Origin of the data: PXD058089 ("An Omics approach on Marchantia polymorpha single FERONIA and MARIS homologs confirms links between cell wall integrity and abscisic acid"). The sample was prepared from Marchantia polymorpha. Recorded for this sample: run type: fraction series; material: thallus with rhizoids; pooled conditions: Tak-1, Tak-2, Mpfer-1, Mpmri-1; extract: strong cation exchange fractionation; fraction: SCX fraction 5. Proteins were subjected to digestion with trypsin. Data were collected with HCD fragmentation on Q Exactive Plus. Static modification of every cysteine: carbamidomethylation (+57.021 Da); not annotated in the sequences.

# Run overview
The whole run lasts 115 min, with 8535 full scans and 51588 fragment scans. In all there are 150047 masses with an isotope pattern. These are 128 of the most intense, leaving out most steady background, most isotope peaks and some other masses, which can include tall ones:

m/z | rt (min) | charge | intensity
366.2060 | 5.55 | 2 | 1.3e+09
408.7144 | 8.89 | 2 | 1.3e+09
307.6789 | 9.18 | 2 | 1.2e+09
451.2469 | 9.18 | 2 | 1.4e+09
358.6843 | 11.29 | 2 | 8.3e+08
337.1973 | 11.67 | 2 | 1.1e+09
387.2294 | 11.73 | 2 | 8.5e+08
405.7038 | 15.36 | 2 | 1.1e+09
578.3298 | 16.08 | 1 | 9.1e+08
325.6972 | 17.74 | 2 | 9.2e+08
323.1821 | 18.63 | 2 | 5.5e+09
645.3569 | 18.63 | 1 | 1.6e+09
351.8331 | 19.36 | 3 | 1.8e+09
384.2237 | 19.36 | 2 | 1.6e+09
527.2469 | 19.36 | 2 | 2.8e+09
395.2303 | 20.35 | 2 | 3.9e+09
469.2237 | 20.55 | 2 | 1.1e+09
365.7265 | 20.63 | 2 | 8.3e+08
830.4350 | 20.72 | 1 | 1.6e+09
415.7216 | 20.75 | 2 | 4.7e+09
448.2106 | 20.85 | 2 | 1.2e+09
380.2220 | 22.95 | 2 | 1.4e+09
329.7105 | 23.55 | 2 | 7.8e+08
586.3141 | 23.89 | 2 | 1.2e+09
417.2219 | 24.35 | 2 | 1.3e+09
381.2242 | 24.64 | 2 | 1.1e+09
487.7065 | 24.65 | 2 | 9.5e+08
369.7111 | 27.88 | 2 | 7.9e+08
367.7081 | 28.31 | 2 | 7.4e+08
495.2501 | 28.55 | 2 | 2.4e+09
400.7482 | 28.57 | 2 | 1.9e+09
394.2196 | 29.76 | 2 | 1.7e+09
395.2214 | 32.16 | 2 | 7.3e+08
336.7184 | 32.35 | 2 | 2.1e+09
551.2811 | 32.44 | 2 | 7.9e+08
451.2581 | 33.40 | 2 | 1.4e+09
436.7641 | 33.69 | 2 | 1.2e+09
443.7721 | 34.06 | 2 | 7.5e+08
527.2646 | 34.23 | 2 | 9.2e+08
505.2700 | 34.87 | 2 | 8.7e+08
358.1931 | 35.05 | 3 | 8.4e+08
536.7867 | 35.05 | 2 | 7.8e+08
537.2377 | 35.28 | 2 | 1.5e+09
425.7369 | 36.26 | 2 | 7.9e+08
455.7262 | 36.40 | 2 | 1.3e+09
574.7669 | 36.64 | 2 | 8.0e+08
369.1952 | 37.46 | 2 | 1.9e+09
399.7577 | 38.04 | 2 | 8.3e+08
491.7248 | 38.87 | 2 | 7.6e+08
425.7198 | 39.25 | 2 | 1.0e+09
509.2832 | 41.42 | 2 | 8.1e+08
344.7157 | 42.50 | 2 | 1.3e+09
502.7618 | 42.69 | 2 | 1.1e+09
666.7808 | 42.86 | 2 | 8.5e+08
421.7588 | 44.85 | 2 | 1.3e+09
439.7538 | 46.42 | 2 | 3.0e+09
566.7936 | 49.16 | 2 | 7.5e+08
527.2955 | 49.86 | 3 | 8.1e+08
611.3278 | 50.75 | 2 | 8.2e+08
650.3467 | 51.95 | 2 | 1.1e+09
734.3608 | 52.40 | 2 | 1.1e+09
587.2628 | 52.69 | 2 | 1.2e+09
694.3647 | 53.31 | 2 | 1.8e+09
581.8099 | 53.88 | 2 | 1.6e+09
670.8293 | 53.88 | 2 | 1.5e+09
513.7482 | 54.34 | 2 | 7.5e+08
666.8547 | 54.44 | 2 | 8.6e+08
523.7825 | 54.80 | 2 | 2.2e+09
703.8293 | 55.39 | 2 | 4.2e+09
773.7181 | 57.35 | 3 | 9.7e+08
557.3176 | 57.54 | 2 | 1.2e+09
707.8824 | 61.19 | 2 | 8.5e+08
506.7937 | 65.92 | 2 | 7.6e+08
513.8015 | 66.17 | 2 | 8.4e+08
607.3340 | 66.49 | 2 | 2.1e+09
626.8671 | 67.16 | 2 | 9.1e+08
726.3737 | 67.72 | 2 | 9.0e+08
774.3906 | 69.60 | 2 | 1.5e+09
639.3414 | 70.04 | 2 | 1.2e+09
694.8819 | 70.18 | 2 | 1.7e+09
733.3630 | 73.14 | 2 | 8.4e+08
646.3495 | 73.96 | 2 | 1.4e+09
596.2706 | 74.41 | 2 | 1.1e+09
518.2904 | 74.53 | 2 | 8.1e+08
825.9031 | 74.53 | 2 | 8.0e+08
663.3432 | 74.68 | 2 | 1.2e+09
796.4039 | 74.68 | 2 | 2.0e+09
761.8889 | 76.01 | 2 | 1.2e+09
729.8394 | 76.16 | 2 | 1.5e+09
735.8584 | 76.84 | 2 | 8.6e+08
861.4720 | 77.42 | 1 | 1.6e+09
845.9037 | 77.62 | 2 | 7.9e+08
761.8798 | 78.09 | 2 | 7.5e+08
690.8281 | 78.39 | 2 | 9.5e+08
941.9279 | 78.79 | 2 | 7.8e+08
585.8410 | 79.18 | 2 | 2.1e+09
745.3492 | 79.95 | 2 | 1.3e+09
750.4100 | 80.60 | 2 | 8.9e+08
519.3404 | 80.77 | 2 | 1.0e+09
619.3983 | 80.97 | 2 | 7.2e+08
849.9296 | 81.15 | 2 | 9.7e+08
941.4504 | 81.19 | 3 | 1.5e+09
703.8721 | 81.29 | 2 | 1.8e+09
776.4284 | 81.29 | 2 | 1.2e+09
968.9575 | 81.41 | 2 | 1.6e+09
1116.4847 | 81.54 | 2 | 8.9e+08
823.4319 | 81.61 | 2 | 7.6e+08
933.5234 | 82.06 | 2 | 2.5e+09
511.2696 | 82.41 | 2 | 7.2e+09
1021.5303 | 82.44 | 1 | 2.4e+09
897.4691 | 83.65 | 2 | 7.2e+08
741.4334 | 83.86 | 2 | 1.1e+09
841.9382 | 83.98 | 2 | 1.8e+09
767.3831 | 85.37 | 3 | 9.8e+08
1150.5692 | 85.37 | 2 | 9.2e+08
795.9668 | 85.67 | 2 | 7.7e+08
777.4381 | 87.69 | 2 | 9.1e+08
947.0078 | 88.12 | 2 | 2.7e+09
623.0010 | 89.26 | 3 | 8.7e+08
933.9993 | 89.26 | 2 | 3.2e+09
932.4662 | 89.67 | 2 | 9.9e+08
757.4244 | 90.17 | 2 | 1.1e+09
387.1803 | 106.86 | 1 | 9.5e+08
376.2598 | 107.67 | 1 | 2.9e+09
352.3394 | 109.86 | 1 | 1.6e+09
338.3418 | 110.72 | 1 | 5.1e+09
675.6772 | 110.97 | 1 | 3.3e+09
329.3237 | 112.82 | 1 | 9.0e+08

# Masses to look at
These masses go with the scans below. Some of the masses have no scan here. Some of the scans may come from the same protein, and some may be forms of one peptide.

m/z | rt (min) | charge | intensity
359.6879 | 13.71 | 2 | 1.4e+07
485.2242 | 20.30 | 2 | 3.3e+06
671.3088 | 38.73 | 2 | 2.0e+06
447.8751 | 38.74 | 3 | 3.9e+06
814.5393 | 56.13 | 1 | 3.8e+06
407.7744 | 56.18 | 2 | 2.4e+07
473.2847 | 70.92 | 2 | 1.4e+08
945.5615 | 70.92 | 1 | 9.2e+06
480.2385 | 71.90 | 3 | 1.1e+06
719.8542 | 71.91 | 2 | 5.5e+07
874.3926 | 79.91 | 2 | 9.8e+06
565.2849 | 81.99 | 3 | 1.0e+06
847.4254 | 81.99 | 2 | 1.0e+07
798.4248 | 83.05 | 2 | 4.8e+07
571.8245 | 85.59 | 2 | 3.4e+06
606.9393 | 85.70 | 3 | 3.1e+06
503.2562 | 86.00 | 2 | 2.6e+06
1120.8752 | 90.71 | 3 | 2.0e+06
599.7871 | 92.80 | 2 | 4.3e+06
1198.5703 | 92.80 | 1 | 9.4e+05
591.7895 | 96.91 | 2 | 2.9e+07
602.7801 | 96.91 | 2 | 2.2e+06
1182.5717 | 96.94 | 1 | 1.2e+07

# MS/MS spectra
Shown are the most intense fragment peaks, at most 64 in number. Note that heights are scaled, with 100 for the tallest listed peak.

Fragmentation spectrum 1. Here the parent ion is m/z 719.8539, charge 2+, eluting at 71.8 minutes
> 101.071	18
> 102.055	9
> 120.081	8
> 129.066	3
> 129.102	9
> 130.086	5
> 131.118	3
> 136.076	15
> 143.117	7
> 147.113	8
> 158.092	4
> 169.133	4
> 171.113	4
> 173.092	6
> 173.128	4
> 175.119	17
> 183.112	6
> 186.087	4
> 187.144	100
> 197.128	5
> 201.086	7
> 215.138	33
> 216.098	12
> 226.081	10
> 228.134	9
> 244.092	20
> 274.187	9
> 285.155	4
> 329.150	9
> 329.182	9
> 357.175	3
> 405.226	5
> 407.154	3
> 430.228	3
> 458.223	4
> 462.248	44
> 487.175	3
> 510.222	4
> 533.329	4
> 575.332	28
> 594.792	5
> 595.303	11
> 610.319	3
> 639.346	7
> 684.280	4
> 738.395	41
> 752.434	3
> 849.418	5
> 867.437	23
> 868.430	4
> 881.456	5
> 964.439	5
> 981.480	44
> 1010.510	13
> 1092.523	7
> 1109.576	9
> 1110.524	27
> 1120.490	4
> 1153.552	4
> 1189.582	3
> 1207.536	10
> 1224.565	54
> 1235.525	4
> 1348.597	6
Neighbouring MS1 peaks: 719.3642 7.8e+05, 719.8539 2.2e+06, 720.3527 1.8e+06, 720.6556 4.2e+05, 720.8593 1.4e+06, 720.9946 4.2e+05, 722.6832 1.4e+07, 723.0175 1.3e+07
Assignment: TLNENEYIGMVR
Assignment confidence: 99%
Next best: n/a
Protein: Geranylgeranyl diphosphate reductase, chloroplastic (Mp_4g20130, A0AAF6BBV5)
What each peak is: 102.055 immonium E | 136.076 immonium Y | 143.117 IG-CO internal | 158.092 y1-NH3 | 171.113 IG internal | 175.119 y1 | 187.144 a2 | 197.128 b2-H2O | 215.138 b2 | 216.098 NE-CO internal | 226.081 NE-H2O internal | 228.134 LN internal | 244.092 NE internal | 274.187 y2 | 329.182 b3 | 357.175 LNE internal | 405.226 y3 | 407.154 NEY internal | 430.228 a4 | 458.223 b4 | 462.248 y4 | 487.175 NENE internal | 575.332 y5 | 684.280 b6-NH3 | 738.395 y6 | 867.437 y7 | 981.480 y8 | 1110.524 y9 | 1207.536 y10-NH3 | 1224.565 y10

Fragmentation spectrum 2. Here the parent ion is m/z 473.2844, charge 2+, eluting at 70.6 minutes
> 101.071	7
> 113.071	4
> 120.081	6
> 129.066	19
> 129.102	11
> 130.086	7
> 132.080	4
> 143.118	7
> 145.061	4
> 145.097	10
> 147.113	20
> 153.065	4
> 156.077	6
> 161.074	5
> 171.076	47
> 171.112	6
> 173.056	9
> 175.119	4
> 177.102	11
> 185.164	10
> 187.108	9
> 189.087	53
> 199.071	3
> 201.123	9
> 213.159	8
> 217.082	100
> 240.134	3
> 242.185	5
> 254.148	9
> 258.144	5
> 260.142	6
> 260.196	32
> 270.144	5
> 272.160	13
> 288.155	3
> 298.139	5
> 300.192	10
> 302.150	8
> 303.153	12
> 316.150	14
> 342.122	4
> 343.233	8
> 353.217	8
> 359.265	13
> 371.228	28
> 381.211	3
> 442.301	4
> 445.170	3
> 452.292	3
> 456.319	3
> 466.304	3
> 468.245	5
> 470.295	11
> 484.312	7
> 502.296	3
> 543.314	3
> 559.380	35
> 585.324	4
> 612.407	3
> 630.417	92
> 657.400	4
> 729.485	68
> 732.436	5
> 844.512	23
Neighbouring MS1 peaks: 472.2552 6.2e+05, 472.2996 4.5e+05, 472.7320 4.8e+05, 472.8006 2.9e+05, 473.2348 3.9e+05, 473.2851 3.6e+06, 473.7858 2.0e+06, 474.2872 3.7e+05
Assignment: TDVASLVLK
Assignment confidence: 99%
Next best: n/a
Protein: NAD(P)-binding domain-containing protein (AXG93_4905s1030, A0A176VJ11)
What each peak is: 129.102 y1-H2O | 130.086 y1-NH3 | 143.118 VA-CO internal | 147.113 y1 | 171.112 VA internal | 185.164 LV-CO internal | 189.087 a2 | 199.071 b2-H2O | 201.123 SL internal | 213.159 LV internal | 217.082 b2 | 240.134 VAS-H2O internal | 242.185 y2-H2O | 254.148 ASL-H2O internal | 258.144 VAS internal | 260.196 y2 | 272.160 ASL internal | 288.155 a3 | 298.139 b3-H2O | 300.192 SLV internal | 316.150 b3 | 359.265 y3 | 371.228 VASL internal | 559.380 y5 | 612.407 y6-H2O | 630.417 y6 | 729.485 y7 | 844.512 y8

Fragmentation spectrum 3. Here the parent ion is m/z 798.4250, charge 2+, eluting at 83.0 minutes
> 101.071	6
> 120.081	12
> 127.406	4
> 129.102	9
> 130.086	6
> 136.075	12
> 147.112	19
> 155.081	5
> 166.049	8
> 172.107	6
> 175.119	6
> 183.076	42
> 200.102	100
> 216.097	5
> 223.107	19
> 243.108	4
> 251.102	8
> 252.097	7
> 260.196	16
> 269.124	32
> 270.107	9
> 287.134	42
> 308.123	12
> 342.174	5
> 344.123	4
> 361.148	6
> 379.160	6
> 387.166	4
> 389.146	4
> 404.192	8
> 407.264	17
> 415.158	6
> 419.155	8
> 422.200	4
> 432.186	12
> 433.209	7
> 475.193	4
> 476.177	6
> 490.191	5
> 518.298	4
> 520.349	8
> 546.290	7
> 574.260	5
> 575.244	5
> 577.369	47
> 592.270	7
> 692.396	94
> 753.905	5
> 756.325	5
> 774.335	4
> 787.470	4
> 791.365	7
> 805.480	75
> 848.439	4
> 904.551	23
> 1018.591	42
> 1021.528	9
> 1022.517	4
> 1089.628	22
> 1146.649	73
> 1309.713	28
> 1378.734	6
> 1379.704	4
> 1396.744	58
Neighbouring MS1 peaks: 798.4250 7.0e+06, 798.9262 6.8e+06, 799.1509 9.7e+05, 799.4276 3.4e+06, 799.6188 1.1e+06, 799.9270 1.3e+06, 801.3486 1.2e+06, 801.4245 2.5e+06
Assignment: AQSYGANVIN[Deamidated]GLFLK
Assignment confidence: 99%
Next best: n/a
Protein: Geranylgeranyl diphosphate reductase, chloroplastic (Mp_4g20130, A0AAF6BBV5)
What each peak is: 101.071 immonium Q | 120.081 immonium F | 129.102 y1-H2O | 130.086 y1-NH3 | 136.075 immonium Y | 147.112 y1 | 172.107 a2 | 183.076 b2-NH3 | 200.102 b2 | 216.097 QS internal | 223.107 SY-CO internal | 243.108 GAN internal | 251.102 SY internal | 260.196 y2 | 269.124 b3-H2O | 270.107 b3-NH3 | 287.134 b3 | 308.123 SYG internal | 342.174 GANV internal | 361.148 QSY-H2O internal | 379.160 QSY internal | 407.264 y3 | 432.186 b4-H2O | 433.209 N[Deamidated]GLF internal | 490.191 b5-NH3 | 520.349 y4 | 577.369 y5 | 692.396 y6 | 753.905 y14-H2O^2 | 774.335 b8-NH3 | 791.365 b8 | 805.480 y7 | 904.551 y8 | 1018.591 y9 | 1089.628 y10 | 1146.649 y11 | 1309.713 y12 | 1378.734 y13-H2O | 1396.744 y13

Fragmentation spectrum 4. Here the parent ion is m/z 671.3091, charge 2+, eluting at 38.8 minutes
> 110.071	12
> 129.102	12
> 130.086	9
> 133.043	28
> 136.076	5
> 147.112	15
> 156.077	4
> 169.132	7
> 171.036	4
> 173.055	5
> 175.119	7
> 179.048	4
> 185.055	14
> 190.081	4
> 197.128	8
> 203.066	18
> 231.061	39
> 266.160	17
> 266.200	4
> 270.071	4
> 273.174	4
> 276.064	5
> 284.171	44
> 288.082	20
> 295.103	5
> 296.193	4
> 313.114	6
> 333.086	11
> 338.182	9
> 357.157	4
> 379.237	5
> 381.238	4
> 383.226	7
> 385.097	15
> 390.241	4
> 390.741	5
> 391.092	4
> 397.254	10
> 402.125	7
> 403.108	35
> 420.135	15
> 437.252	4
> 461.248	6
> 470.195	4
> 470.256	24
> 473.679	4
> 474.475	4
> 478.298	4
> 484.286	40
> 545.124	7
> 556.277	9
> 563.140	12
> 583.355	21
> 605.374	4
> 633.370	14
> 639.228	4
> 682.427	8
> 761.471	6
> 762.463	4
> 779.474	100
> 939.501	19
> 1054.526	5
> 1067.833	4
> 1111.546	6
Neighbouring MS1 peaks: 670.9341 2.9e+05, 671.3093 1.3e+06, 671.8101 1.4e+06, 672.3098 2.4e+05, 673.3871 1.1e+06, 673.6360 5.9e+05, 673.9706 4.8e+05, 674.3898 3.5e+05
Assignment: DDGDCPVVSIHK
Assignment confidence: 99%
Next best: n/a
Protein: Tubby C-terminal domain-containing protein (AXG93_2752s1470, A0A176VUN4)
What each peak is: 110.071 immonium H | 129.102 y1-H2O | 130.086 y1-NH3 | 133.043 immonium C(cam) | 147.112 y1 | 169.132 PV-CO internal | 173.055 DG internal | 197.128 PV internal | 203.066 a2 | 231.061 b2 | 266.160 y2-H2O | 270.071 b3-H2O | 276.064 DC internal | 284.171 y2 | 288.082 b3 | 296.193 PVV internal | 333.086 GDC internal | 338.182 SIH internal | 357.157 CPV internal | 381.238 y7-H2O^2 | 383.226 PVVS internal | 385.097 b4-H2O | 390.241 y7^2 | 397.254 y3 | 403.108 b4 | 437.252 VSIH internal | 461.248 y8-H2O^2 | 470.256 y8^2 | 484.286 y4 | 545.124 b5-H2O | 556.277 y10^2 | 563.140 b5 | 583.355 y5 | 633.370 PVVSIH internal | 682.427 y6 | 761.471 y7-H2O | 779.474 y7 | 939.501 y8 | 1054.526 y9 | 1111.546 y10

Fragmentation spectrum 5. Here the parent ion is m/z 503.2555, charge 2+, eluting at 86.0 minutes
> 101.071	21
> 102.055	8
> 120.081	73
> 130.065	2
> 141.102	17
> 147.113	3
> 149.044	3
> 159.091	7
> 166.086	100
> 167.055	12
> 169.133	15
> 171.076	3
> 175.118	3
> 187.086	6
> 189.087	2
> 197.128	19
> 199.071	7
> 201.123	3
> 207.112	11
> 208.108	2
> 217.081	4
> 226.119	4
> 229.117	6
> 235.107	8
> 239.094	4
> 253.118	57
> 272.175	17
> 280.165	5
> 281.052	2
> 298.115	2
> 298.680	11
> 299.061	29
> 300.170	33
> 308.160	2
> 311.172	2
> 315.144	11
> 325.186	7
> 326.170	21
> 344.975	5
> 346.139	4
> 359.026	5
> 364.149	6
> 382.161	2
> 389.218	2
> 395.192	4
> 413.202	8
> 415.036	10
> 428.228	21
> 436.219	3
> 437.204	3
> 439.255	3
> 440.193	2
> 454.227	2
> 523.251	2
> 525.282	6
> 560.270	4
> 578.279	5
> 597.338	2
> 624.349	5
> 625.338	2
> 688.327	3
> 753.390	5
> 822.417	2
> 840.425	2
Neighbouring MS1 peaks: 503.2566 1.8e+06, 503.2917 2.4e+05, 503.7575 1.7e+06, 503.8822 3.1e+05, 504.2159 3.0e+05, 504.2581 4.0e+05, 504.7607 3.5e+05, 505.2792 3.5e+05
Assignment: LWQPVESF
Assignment confidence: 99%
Next best: n/a
Protein: Methyltransferase (Mp_6g01780, A0AAF6BMI8)
What each peak is: 101.071 immonium Q | 102.055 immonium E | 120.081 immonium F | 159.091 immonium W | 166.086 y1 | 169.133 PV-CO internal | 189.087 ES-CO internal | 197.128 PV internal | 199.071 ES-H2O internal | 201.123 VE-CO internal | 217.081 ES internal | 226.119 QP internal | 229.117 VE internal | 235.107 y2-H2O | 253.118 y2 | 272.175 a2 | 300.170 b2 | 308.160 PVE-H2O internal | 315.144 WQ internal | 325.186 QPV internal | 326.170 PVE internal | 364.149 y3-H2O | 382.161 y3 | 413.202 PVES internal | 428.228 b3 | 454.227 QPVE internal | 525.282 b4 | 560.270 y5-H2O | 578.279 y5 | 624.349 b5 | 688.327 y6-H2O | 753.390 b6 | 822.417 b7-H2O | 840.425 b7

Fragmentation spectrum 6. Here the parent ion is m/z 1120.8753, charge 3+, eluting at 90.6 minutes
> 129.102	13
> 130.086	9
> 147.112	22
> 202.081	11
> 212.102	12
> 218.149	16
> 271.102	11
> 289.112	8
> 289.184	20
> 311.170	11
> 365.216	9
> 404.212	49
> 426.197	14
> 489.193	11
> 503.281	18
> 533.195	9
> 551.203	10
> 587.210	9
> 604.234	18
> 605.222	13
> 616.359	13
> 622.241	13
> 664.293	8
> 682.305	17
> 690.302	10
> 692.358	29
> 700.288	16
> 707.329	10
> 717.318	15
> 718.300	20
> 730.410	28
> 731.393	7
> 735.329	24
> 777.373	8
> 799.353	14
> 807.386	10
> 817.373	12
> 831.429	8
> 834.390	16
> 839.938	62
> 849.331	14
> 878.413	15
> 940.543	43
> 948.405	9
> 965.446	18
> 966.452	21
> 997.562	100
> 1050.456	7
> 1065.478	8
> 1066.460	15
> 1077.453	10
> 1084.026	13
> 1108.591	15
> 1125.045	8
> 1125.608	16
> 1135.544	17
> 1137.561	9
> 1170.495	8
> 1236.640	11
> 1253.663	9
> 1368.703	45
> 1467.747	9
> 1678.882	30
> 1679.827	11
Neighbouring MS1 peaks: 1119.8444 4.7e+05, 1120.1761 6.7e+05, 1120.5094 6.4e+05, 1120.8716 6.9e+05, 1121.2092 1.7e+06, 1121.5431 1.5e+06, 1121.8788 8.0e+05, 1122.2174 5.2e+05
Assignment: SNSFDAIVCTVGGGTTDPNVDQQGPINLVDAAK
Assignment confidence: 99%
Next best: n/a
Protein: NAD(P)-binding domain-containing protein (AXG93_4905s1030, A0A176VJ11)
What each peak is: 129.102 y1-H2O | 130.086 y1-NH3 | 147.112 y1 | 202.081 b2 | 212.102 PN internal | 218.149 y2 | 271.102 b3-H2O | 289.112 b3 | 289.184 y3 | 311.170 PNV internal | 404.212 y4 | 426.197 DPNV internal | 503.281 y5 | 533.195 b5-H2O | 551.203 b5 | 604.234 b6-H2O | 605.222 b6-NH3 | 616.359 y6 | 622.241 b6 | 707.329 a7 | 717.318 b7-H2O | 718.300 b7-NH3 | 730.410 y7 | 735.329 b7 | 817.373 b8-NH3 | 831.429 y16-NH3^2 | 834.390 b8 | 839.938 y16^2 | 940.543 y9 | 997.562 y10 | 1077.453 b10-H2O | 1084.026 y22^2 | 1108.591 y11-NH3 | 1125.045 y23-NH3^2 | 1125.608 y11 | 1236.640 y12-NH3 | 1253.663 y12 | 1368.703 y13 | 1467.747 y14 | 1678.882 y16

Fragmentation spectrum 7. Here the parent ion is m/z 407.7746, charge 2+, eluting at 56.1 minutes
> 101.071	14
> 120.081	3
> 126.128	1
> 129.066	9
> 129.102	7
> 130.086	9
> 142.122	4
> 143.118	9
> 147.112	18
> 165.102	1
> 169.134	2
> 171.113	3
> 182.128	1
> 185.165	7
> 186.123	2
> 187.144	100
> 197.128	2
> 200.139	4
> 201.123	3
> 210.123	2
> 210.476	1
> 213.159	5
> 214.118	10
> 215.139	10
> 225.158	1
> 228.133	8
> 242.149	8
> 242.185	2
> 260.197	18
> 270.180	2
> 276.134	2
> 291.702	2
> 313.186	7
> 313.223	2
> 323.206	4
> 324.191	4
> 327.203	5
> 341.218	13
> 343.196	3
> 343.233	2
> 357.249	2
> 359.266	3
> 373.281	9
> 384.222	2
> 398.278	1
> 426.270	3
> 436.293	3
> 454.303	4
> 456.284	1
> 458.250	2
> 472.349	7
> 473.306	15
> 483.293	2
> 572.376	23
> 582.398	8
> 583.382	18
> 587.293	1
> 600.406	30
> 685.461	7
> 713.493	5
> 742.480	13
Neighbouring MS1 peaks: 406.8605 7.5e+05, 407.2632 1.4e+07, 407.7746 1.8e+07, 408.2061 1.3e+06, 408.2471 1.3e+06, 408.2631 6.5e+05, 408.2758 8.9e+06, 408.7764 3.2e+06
Assignment: TIQVLLK
Assignment confidence: 99%
Next best: n/a
Protein: NAD(P)-binding domain-containing protein (AXG93_4905s1030, A0A176VJ11)
What each peak is: 101.071 immonium Q | 129.102 y1-H2O | 130.086 y1-NH3 | 147.112 y1 | 185.165 VL-CO internal | 187.144 a2 | 197.128 b2-H2O | 200.139 QV-CO internal | 213.159 VL internal | 215.139 b2 | 228.133 QV internal | 242.185 y2-H2O | 260.197 y2 | 343.196 b3 | 357.249 y6^2 | 373.281 y3 | 454.303 IQVL internal | 472.349 y4 | 583.382 y5-NH3 | 600.406 y5 | 713.493 y6
Likely interfering peptide: AGLVNVLK, 2+, precursor 407.26. Ions: 129.066 b2 | 242.149 b3 | 341.218 b4 | 359.266 y3 | 473.306 y4 | 572.376 y5 | 685.461 y6 | 742.480 y7

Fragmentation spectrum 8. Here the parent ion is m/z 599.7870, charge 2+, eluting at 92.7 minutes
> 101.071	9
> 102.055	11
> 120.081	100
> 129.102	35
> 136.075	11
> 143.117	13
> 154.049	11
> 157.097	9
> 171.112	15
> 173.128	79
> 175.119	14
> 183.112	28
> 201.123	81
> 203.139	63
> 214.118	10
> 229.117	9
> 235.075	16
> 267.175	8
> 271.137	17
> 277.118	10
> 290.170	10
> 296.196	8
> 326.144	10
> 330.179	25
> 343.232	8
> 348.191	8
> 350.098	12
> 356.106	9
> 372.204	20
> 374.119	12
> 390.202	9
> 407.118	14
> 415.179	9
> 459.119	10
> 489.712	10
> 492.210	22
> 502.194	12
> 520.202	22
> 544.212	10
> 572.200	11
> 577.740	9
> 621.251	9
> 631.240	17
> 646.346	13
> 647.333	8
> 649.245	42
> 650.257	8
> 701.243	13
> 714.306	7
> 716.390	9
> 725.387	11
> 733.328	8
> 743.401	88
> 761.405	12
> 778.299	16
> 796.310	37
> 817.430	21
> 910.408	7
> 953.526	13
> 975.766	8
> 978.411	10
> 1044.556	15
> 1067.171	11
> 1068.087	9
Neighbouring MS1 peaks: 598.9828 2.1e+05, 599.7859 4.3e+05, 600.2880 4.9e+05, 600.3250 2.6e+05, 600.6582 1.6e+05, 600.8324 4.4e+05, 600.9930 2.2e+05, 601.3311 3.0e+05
Assignment: SM[Oxidation]DGIEFLSLA
Assignment confidence: 99%
Next best: n/a
Protein: NAD(P)-binding domain-containing protein (AXG93_4905s1030, A0A176VJ11)
What each peak is: 102.055 immonium E | 120.081 immonium F | 203.139 y2 | 235.075 b2 | 290.170 y3 | 330.179 FLS-H2O internal | 348.191 FLS internal | 350.098 b3 | 390.202 IEF internal | 407.118 b4 | 415.179 DGIE internal | 492.210 a5 | 502.194 b5-H2O | 520.202 b5 | 621.251 a6 | 631.240 b6-H2O | 649.245 b6 | 778.299 b7-H2O | 796.310 b7 | 978.411 b9-H2O

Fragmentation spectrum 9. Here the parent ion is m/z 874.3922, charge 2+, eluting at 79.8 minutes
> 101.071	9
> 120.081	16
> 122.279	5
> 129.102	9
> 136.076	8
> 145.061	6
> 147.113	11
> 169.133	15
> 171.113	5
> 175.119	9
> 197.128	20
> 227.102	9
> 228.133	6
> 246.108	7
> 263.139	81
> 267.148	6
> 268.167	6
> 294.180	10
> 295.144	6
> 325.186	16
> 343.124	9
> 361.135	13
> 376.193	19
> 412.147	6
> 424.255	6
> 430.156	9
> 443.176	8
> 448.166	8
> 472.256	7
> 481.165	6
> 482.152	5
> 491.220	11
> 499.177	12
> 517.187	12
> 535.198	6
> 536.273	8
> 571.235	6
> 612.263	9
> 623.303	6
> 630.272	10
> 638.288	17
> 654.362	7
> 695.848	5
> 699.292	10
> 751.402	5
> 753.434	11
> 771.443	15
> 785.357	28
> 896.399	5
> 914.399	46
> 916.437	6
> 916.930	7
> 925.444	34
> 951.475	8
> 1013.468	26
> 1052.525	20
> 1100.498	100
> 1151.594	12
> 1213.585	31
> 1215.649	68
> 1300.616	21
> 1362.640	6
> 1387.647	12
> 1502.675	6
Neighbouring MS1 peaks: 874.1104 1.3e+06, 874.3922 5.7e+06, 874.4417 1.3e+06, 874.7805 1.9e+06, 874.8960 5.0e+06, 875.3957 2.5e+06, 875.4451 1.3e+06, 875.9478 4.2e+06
Assignment: SGTDSSISVEFFDSNR
Assignment confidence: 99%
Next best: n/a
Protein: PLAT domain-containing protein (AXG93_492s1090, A0A176W4K8)
What each peak is: 120.081 immonium F | 145.061 b2 | 175.119 y1 | 246.108 b3 | 267.148 FF-CO internal | 295.144 FF internal | 343.124 b4-H2O | 361.135 b4 | 376.193 y3 | 430.156 b5-H2O | 448.166 b5 | 491.220 y4 | 517.187 b6-H2O | 535.198 b6 | 630.272 b7-H2O | 638.288 y5 | 785.357 y6 | 914.399 y7 | 1013.468 y8 | 1100.498 y9 | 1213.585 y10 | 1300.616 y11 | 1387.647 y12 | 1502.675 y13

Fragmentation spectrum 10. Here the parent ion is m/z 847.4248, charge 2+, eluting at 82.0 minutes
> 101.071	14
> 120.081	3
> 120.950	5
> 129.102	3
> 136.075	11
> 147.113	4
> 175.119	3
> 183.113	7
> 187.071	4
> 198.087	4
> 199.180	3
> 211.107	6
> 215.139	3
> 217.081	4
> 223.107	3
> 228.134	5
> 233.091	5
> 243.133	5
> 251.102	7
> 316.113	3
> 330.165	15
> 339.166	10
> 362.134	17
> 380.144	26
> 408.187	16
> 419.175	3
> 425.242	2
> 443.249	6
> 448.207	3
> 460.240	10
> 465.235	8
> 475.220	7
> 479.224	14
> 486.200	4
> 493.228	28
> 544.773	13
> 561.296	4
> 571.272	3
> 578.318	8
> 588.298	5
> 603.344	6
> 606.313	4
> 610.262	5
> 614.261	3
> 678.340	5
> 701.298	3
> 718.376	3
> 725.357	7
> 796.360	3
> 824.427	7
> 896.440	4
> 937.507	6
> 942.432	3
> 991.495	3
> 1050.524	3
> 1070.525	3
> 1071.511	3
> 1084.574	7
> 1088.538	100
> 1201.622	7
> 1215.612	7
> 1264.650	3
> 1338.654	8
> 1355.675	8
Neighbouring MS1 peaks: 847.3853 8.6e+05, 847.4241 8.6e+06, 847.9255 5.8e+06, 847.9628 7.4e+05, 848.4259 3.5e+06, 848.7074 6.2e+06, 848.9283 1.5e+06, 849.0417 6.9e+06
Assignment: YSELIPCLDQSLQK
Assignment confidence: 99%
Next best: n/a
Protein: Methyltransferase (Mp_6g01780, A0AAF6BMI8)
What each peak is: 101.071 immonium Q | 129.102 y1-H2O | 136.075 immonium Y | 147.113 y1 | 215.139 EL-CO internal | 217.081 SE internal | 223.107 a2 | 233.091 b2-H2O | 243.133 EL internal | 251.102 b2 | 330.165 SEL internal | 362.134 b3-H2O | 380.144 b3 | 443.249 SELI internal | 465.235 a4 | 475.220 b4-H2O | 486.200 PCLD internal | 493.228 b4 | 544.773 y9^2 | 578.318 a5 | 588.298 b5-H2O | 603.344 y5 | 606.313 b5 | 614.261 PCLDQ internal | 718.376 y6 | 991.495 y8 | 1070.525 y9-H2O | 1071.511 y9-NH3 | 1088.538 y9 | 1201.622 y10

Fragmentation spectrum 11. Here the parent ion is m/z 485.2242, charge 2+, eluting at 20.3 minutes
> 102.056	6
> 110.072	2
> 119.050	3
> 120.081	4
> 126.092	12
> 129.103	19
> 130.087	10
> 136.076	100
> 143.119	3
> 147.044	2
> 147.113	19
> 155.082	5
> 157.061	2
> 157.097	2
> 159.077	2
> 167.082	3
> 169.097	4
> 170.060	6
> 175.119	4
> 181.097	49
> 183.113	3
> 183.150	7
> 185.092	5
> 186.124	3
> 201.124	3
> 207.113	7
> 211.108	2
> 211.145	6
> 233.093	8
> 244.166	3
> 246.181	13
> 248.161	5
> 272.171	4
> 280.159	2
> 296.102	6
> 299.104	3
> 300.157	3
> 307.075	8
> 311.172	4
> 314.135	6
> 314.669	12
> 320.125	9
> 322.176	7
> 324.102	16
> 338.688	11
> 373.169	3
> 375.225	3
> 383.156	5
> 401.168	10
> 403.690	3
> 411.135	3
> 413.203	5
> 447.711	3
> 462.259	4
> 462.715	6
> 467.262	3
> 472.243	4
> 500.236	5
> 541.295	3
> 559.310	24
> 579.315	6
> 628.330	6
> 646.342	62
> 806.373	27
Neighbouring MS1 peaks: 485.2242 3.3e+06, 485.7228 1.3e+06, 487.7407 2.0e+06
Assignment: YCSPSEVK
Assignment confidence: 90%
Next best: n/a
Protein: Tubby C-terminal domain-containing protein (AXG93_2752s1470, A0A176VUN4)
What each peak is: 102.056 immonium E | 129.103 y1-H2O | 130.087 y1-NH3 | 136.076 immonium Y | 147.113 y1 | 157.097 SP-CO internal | 167.082 SP-H2O internal | 185.092 SP internal | 246.181 y2 | 280.159 y5^2 | 314.135 PSE internal | 314.669 y6-H2O^2 | 324.102 b2 | 375.225 y3 | 401.168 SPSE internal | 403.690 y7^2 | 411.135 b3 | 413.203 PSEV internal | 462.259 y4 | 541.295 y5-H2O | 559.310 y5 | 628.330 y6-H2O | 646.342 y6 | 806.373 y7

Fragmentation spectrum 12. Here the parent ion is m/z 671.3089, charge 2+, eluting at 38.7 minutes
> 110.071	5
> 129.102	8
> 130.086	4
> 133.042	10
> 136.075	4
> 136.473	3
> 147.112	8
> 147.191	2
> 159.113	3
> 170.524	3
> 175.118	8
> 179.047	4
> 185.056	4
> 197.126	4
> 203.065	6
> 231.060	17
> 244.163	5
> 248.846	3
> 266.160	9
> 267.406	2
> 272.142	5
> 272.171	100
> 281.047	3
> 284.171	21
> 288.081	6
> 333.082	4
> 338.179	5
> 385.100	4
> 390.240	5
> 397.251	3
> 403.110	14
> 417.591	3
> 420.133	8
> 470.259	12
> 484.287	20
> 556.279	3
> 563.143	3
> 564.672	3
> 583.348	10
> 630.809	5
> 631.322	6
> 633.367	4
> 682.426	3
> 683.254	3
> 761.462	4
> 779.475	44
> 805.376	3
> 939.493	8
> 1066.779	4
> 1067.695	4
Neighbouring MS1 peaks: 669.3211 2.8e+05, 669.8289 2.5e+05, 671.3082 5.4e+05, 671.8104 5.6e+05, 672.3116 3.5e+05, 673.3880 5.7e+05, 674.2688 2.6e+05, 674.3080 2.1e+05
The same precursor as scan 4 and at about the same time. Shared peaks include that scan's y4, y5, y6, y7, y7^2, y8, y8^2 and y10^2.
Assignment: DDGDCPVVSIHK
Assignment confidence: 99%
Next best: n/a
Protein: Tubby C-terminal domain-containing protein (AXG93_2752s1470, A0A176VUN4)
What each peak is: 110.071 immonium H | 129.102 y1-H2O | 130.086 y1-NH3 | 133.042 immonium C(cam) | 147.112 y1 | 197.126 PV internal | 203.065 a2 | 231.060 b2 | 266.160 y2-H2O | 284.171 y2 | 288.081 b3 | 333.082 GDC internal | 338.179 SIH internal | 385.100 b4-H2O | 390.240 y7^2 | 397.251 y3 | 403.110 b4 | 470.259 y8^2 | 484.287 y4 | 556.279 y10^2 | 563.143 b5 | 583.348 y5 | 633.367 PVVSIH internal | 682.426 y6 | 761.462 y7-H2O | 779.475 y7 | 939.493 y8

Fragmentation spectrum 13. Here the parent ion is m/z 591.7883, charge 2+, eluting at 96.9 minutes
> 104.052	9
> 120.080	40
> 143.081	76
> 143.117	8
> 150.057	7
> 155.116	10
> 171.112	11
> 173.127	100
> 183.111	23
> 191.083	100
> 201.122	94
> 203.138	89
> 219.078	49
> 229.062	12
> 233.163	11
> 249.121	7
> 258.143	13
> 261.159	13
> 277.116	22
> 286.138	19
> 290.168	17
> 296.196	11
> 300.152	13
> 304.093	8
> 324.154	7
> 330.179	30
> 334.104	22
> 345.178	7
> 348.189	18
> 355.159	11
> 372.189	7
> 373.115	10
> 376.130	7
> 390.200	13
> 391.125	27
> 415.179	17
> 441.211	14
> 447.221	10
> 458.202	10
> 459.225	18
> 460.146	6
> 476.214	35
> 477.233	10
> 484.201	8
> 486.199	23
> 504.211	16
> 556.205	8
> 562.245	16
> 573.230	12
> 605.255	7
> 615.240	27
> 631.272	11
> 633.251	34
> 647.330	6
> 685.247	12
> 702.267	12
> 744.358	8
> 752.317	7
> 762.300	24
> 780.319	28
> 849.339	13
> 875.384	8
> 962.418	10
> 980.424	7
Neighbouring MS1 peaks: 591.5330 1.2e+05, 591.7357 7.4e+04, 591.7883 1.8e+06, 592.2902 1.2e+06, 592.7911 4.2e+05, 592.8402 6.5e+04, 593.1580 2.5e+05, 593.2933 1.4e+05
Relative to scan 8, this peptide measures about 16.00 Da lighter. Shared peaks include scan 8's y2 and y3. Shifted by that mass: scan 8's b2 to 219.078, b3 to 334.104, b4 to 391.125, b5 to 504.211, b6 to 633.251.
Assignment: SMDGIEFLSLA
Assignment confidence: 99%
Next best: n/a
Protein: NAD(P)-binding domain-containing protein (AXG93_4905s1030, A0A176VJ11)
What each peak is: 104.052 immonium M | 120.080 immonium F | 143.117 GI-CO internal | 171.112 GI internal | 173.127 LS-CO internal | 183.111 LS-H2O internal | 191.083 a2 | 201.122 LS internal | 203.138 y2 | 219.078 b2 | 233.163 FL-CO internal | 249.121 EF-CO internal | 261.159 FL internal | 277.116 EF internal | 286.138 DGI internal | 290.168 y3 | 300.152 GIE internal | 304.093 MDG internal | 330.179 FLS-H2O internal | 334.104 b3 | 348.189 FLS internal | 372.189 IEF-H2O internal | 373.115 b4-H2O | 390.200 IEF internal | 391.125 b4 | 415.179 DGIE internal | 447.221 GIEF internal | 476.214 a5 | 477.233 EFLS internal | 486.199 b5-H2O | 504.211 b5 | 605.255 a6 | 615.240 b6-H2O | 633.251 b6 | 762.300 b7-H2O | 780.319 b7 | 875.384 b8-H2O | 962.418 b9-H2O | 980.424 b9

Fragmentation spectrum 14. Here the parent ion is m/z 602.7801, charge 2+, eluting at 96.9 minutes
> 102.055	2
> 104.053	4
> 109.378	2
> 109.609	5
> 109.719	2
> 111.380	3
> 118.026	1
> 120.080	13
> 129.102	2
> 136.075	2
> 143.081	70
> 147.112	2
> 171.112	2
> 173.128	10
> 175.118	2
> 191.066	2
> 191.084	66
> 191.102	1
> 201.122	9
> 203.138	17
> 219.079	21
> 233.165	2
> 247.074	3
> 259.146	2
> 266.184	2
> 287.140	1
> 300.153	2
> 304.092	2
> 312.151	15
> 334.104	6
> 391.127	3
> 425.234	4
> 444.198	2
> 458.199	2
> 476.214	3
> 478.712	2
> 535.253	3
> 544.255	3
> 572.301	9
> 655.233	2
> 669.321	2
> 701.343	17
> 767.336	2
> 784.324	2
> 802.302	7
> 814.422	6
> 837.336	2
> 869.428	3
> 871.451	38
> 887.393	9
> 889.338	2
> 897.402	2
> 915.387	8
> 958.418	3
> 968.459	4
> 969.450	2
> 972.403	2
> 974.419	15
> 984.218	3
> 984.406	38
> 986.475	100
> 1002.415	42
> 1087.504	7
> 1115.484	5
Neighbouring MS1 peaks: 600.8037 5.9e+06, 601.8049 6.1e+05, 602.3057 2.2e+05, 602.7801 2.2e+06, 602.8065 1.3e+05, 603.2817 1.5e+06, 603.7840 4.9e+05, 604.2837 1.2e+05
Against scan 13, this peptide measures about 21.98 Da heavier. Recurring here: that scan's b2, b3, b4 and y2. Shifted by that mass: that scan's b6 to 655.233, b7 to 802.302, b9 to 1002.415.
Assignment: SMDGIEFLSLA with a sodium ion in place of a proton (+21.982 Da); the site is not settled
Assignment confidence: 90%
Next best: n/a
Protein: NAD(P)-binding domain-containing protein (AXG93_4905s1030, A0A176VJ11)
What each peak is: 104.053 immonium M | 120.080 immonium F | 171.112 GI internal | 173.128 LS-CO internal | 191.084 a2 | 201.122 LS internal | 203.138 y2 | 219.079 b2 | 247.074 MD internal | 304.092 MDG internal | 334.104 b3 | 391.127 b4 | 655.233 b6 | 701.343 y6 | 802.302 b7 | 814.422 y7 | 871.451 y8 | 887.393 a8 | 915.387 b8 | 968.459 y9-H2O | 974.419 a9 | 984.406 b9-H2O | 986.475 y9 | 1002.415 b9 | 1087.504 a10 | 1115.484 b10

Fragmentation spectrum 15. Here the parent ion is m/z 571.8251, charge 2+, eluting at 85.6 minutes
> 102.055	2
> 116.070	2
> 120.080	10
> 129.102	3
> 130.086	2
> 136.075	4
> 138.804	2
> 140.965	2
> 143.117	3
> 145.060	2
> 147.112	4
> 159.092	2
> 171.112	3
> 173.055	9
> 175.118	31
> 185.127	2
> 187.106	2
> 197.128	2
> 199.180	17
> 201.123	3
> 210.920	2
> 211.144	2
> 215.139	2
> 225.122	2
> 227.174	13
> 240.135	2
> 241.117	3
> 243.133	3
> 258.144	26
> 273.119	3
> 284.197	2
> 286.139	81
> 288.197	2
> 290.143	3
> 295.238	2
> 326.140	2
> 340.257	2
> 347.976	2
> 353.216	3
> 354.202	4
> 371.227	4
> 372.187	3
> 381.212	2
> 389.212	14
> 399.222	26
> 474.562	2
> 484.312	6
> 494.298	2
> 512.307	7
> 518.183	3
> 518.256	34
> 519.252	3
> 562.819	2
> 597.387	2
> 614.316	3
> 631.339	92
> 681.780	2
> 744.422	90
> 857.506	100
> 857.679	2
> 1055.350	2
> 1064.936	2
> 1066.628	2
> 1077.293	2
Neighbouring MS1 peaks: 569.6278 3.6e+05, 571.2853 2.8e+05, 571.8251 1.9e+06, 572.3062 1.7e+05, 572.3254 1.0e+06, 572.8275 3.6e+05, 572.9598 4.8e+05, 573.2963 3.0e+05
Assignment: DGILLLEVDR
Assignment confidence: 99%
Next best: n/a
Protein: Methyltransferase (Mp_6g01780, A0AAF6BMI8)
What each peak is: 102.055 immonium E | 143.117 GI-CO internal | 145.060 a2 | 171.112 GI internal | 173.055 b2 | 175.118 y1 | 199.180 IL-CO internal | 215.139 LE-CO internal | 225.122 LE-H2O internal | 227.174 IL internal | 243.133 LE internal | 258.144 a3 | 273.119 y2-NH3 | 284.197 GIL internal | 286.139 b3 | 290.143 y2 | 340.257 ILL internal | 371.227 a4 | 372.187 y3-NH3 | 381.212 b4-H2O | 389.212 y3 | 399.222 b4 | 484.312 a5 | 494.298 b5-H2O | 512.307 b5 | 518.256 y4 | 562.819 p-H2O^2 | 614.316 y5-NH3 | 631.339 y5 | 744.422 y6 | 857.506 y7

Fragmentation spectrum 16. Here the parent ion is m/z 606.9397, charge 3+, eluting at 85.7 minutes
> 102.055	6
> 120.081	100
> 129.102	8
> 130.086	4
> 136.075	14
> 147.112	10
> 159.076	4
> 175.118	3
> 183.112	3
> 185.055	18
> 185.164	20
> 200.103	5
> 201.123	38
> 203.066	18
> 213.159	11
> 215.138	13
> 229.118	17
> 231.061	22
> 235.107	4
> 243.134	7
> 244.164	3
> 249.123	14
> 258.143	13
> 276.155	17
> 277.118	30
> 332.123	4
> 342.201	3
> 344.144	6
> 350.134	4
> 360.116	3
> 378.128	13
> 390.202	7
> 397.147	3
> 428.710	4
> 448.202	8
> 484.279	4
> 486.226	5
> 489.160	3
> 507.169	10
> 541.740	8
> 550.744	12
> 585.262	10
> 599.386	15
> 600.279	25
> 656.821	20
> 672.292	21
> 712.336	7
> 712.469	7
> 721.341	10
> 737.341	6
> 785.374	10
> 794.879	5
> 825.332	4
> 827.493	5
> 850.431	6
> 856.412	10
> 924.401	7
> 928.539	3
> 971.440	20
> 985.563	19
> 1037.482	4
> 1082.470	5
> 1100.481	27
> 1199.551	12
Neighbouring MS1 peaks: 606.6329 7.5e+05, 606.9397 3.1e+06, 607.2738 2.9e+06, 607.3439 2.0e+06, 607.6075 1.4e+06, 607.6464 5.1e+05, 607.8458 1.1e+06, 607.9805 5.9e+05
Assignment: DDFEIVEDALSHGDEK
Assignment confidence: 99%
Next best: n/a
Protein: Methyltransferase (Mp_6g01780, A0AAF6BMI8)
What each peak is: 102.055 immonium E | 120.081 immonium F | 129.102 y1-H2O | 130.086 y1-NH3 | 147.112 y1 | 183.112 LS-H2O internal | 185.164 IV-CO internal | 201.123 LS internal | 203.066 a2 | 213.159 IV internal | 215.138 EI-CO internal | 229.118 VE internal | 231.061 b2 | 243.134 EI internal | 249.123 FE-CO internal | 258.143 y2-H2O | 276.155 y2 | 277.118 FE internal | 342.201 EIV internal | 344.144 VED internal | 350.134 a3 | 360.116 b3-H2O | 378.128 b3 | 390.202 FEI internal | 397.147 SHGD internal | 428.710 y8^2 | 448.202 y4 | 486.226 y9^2 | 489.160 b4-H2O | 507.169 b4 | 541.740 y10-H2O^2 | 550.744 y10^2 | 585.262 y5 | 600.279 y11^2 | 656.821 y12^2 | 672.292 y6 | 712.336 y13-H2O^2 | 721.341 y13^2 | 785.374 y7 | 794.879 y14^2 | 856.412 y8 | 971.440 y9 | 1082.470 y10-H2O | 1100.481 y10 | 1199.551 y11

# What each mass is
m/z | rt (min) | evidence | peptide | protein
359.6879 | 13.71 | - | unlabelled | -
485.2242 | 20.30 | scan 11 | YCSPSEVK | Tubby C-terminal domain-containing protein (A0A176VUN4)
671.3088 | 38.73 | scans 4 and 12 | DDGDCPVVSIHK | Tubby C-terminal domain-containing protein (A0A176VUN4)
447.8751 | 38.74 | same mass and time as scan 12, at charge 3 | DDGDCPVVSIHK | Tubby C-terminal domain-containing protein (A0A176VUN4)
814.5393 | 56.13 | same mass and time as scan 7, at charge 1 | TIQVLLK | NAD(P)-binding domain-containing protein (A0A176VJ11)
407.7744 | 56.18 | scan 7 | TIQVLLK | NAD(P)-binding domain-containing protein (A0A176VJ11)
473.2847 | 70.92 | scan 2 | TDVASLVLK | NAD(P)-binding domain-containing protein (A0A176VJ11)
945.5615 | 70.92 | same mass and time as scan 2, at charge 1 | TDVASLVLK | NAD(P)-binding domain-containing protein (A0A176VJ11)
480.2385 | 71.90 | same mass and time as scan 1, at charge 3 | TLNENEYIGMVR | Geranylgeranyl diphosphate reductase, chloroplastic (A0AAF6BBV5)
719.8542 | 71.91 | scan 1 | TLNENEYIGMVR | Geranylgeranyl diphosphate reductase, chloroplastic (A0AAF6BBV5)
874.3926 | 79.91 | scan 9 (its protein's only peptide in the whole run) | SGTDSSISVEFFDSNR | PLAT domain-containing protein (A0A176W4K8) (rests on one peptide)
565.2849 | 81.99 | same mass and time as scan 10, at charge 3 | YSELIPCLDQSLQK | Methyltransferase (A0AAF6BMI8)
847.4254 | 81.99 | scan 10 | YSELIPCLDQSLQK | Methyltransferase (A0AAF6BMI8)
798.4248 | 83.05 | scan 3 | AQSYGANVIN[Deamidated]GLFLK | Geranylgeranyl diphosphate reductase, chloroplastic (A0AAF6BBV5)
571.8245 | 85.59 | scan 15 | DGILLLEVDR | Methyltransferase (A0AAF6BMI8)
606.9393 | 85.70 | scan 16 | DDFEIVEDALSHGDEK | Methyltransferase (A0AAF6BMI8)
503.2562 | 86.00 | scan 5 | LWQPVESF | Methyltransferase (A0AAF6BMI8)
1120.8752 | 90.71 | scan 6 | SNSFDAIVCTVGGGTTDPNVDQQGPINLVDAAK | NAD(P)-binding domain-containing protein (A0A176VJ11)
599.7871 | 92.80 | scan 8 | SM[Oxidation]DGIEFLSLA | NAD(P)-binding domain-containing protein (A0A176VJ11)
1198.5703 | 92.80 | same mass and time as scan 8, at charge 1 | SM[Oxidation]DGIEFLSLA | NAD(P)-binding domain-containing protein (A0A176VJ11)
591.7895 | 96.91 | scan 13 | SMDGIEFLSLA | NAD(P)-binding domain-containing protein (A0A176VJ11)
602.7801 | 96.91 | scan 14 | SMDGIEFLSLA with a sodium ion in place of a proton (+21.982 Da); the site is not settled | NAD(P)-binding domain-containing protein (A0A176VJ11)
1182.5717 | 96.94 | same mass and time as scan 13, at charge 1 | SMDGIEFLSLA | NAD(P)-binding domain-containing protein (A0A176VJ11)

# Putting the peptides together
- Scans 1 and 3: 2 peptides of Geranylgeranyl diphosphate reductase, chloroplastic (Mp_4g20130, A0AAF6BBV5). These scans cover residues 196-207 and 219-233 of its 527 residues.
- Scans 2, 6, 7, 8, 13 and 14: 4 peptides of NAD(P)-binding domain-containing protein (AXG93_4905s1030, A0A176VJ11). These scans cover residues 160-192, 218-224, 276-284 and 310-320 of its 320 residues.
- Scans 4, 11 and 12: 2 peptides of Tubby C-terminal domain-containing protein (AXG93_2752s1470, A0A176VUN4). These scans cover residues 11-18 and 61-72 of its 198 residues.
- Scans 5, 10, 15 and 16: 4 peptides of Methyltransferase (Mp_6g01780, A0AAF6BMI8). These scans cover residues 164-177, 369-378, 656-671 and 679-686 of its 686 residues.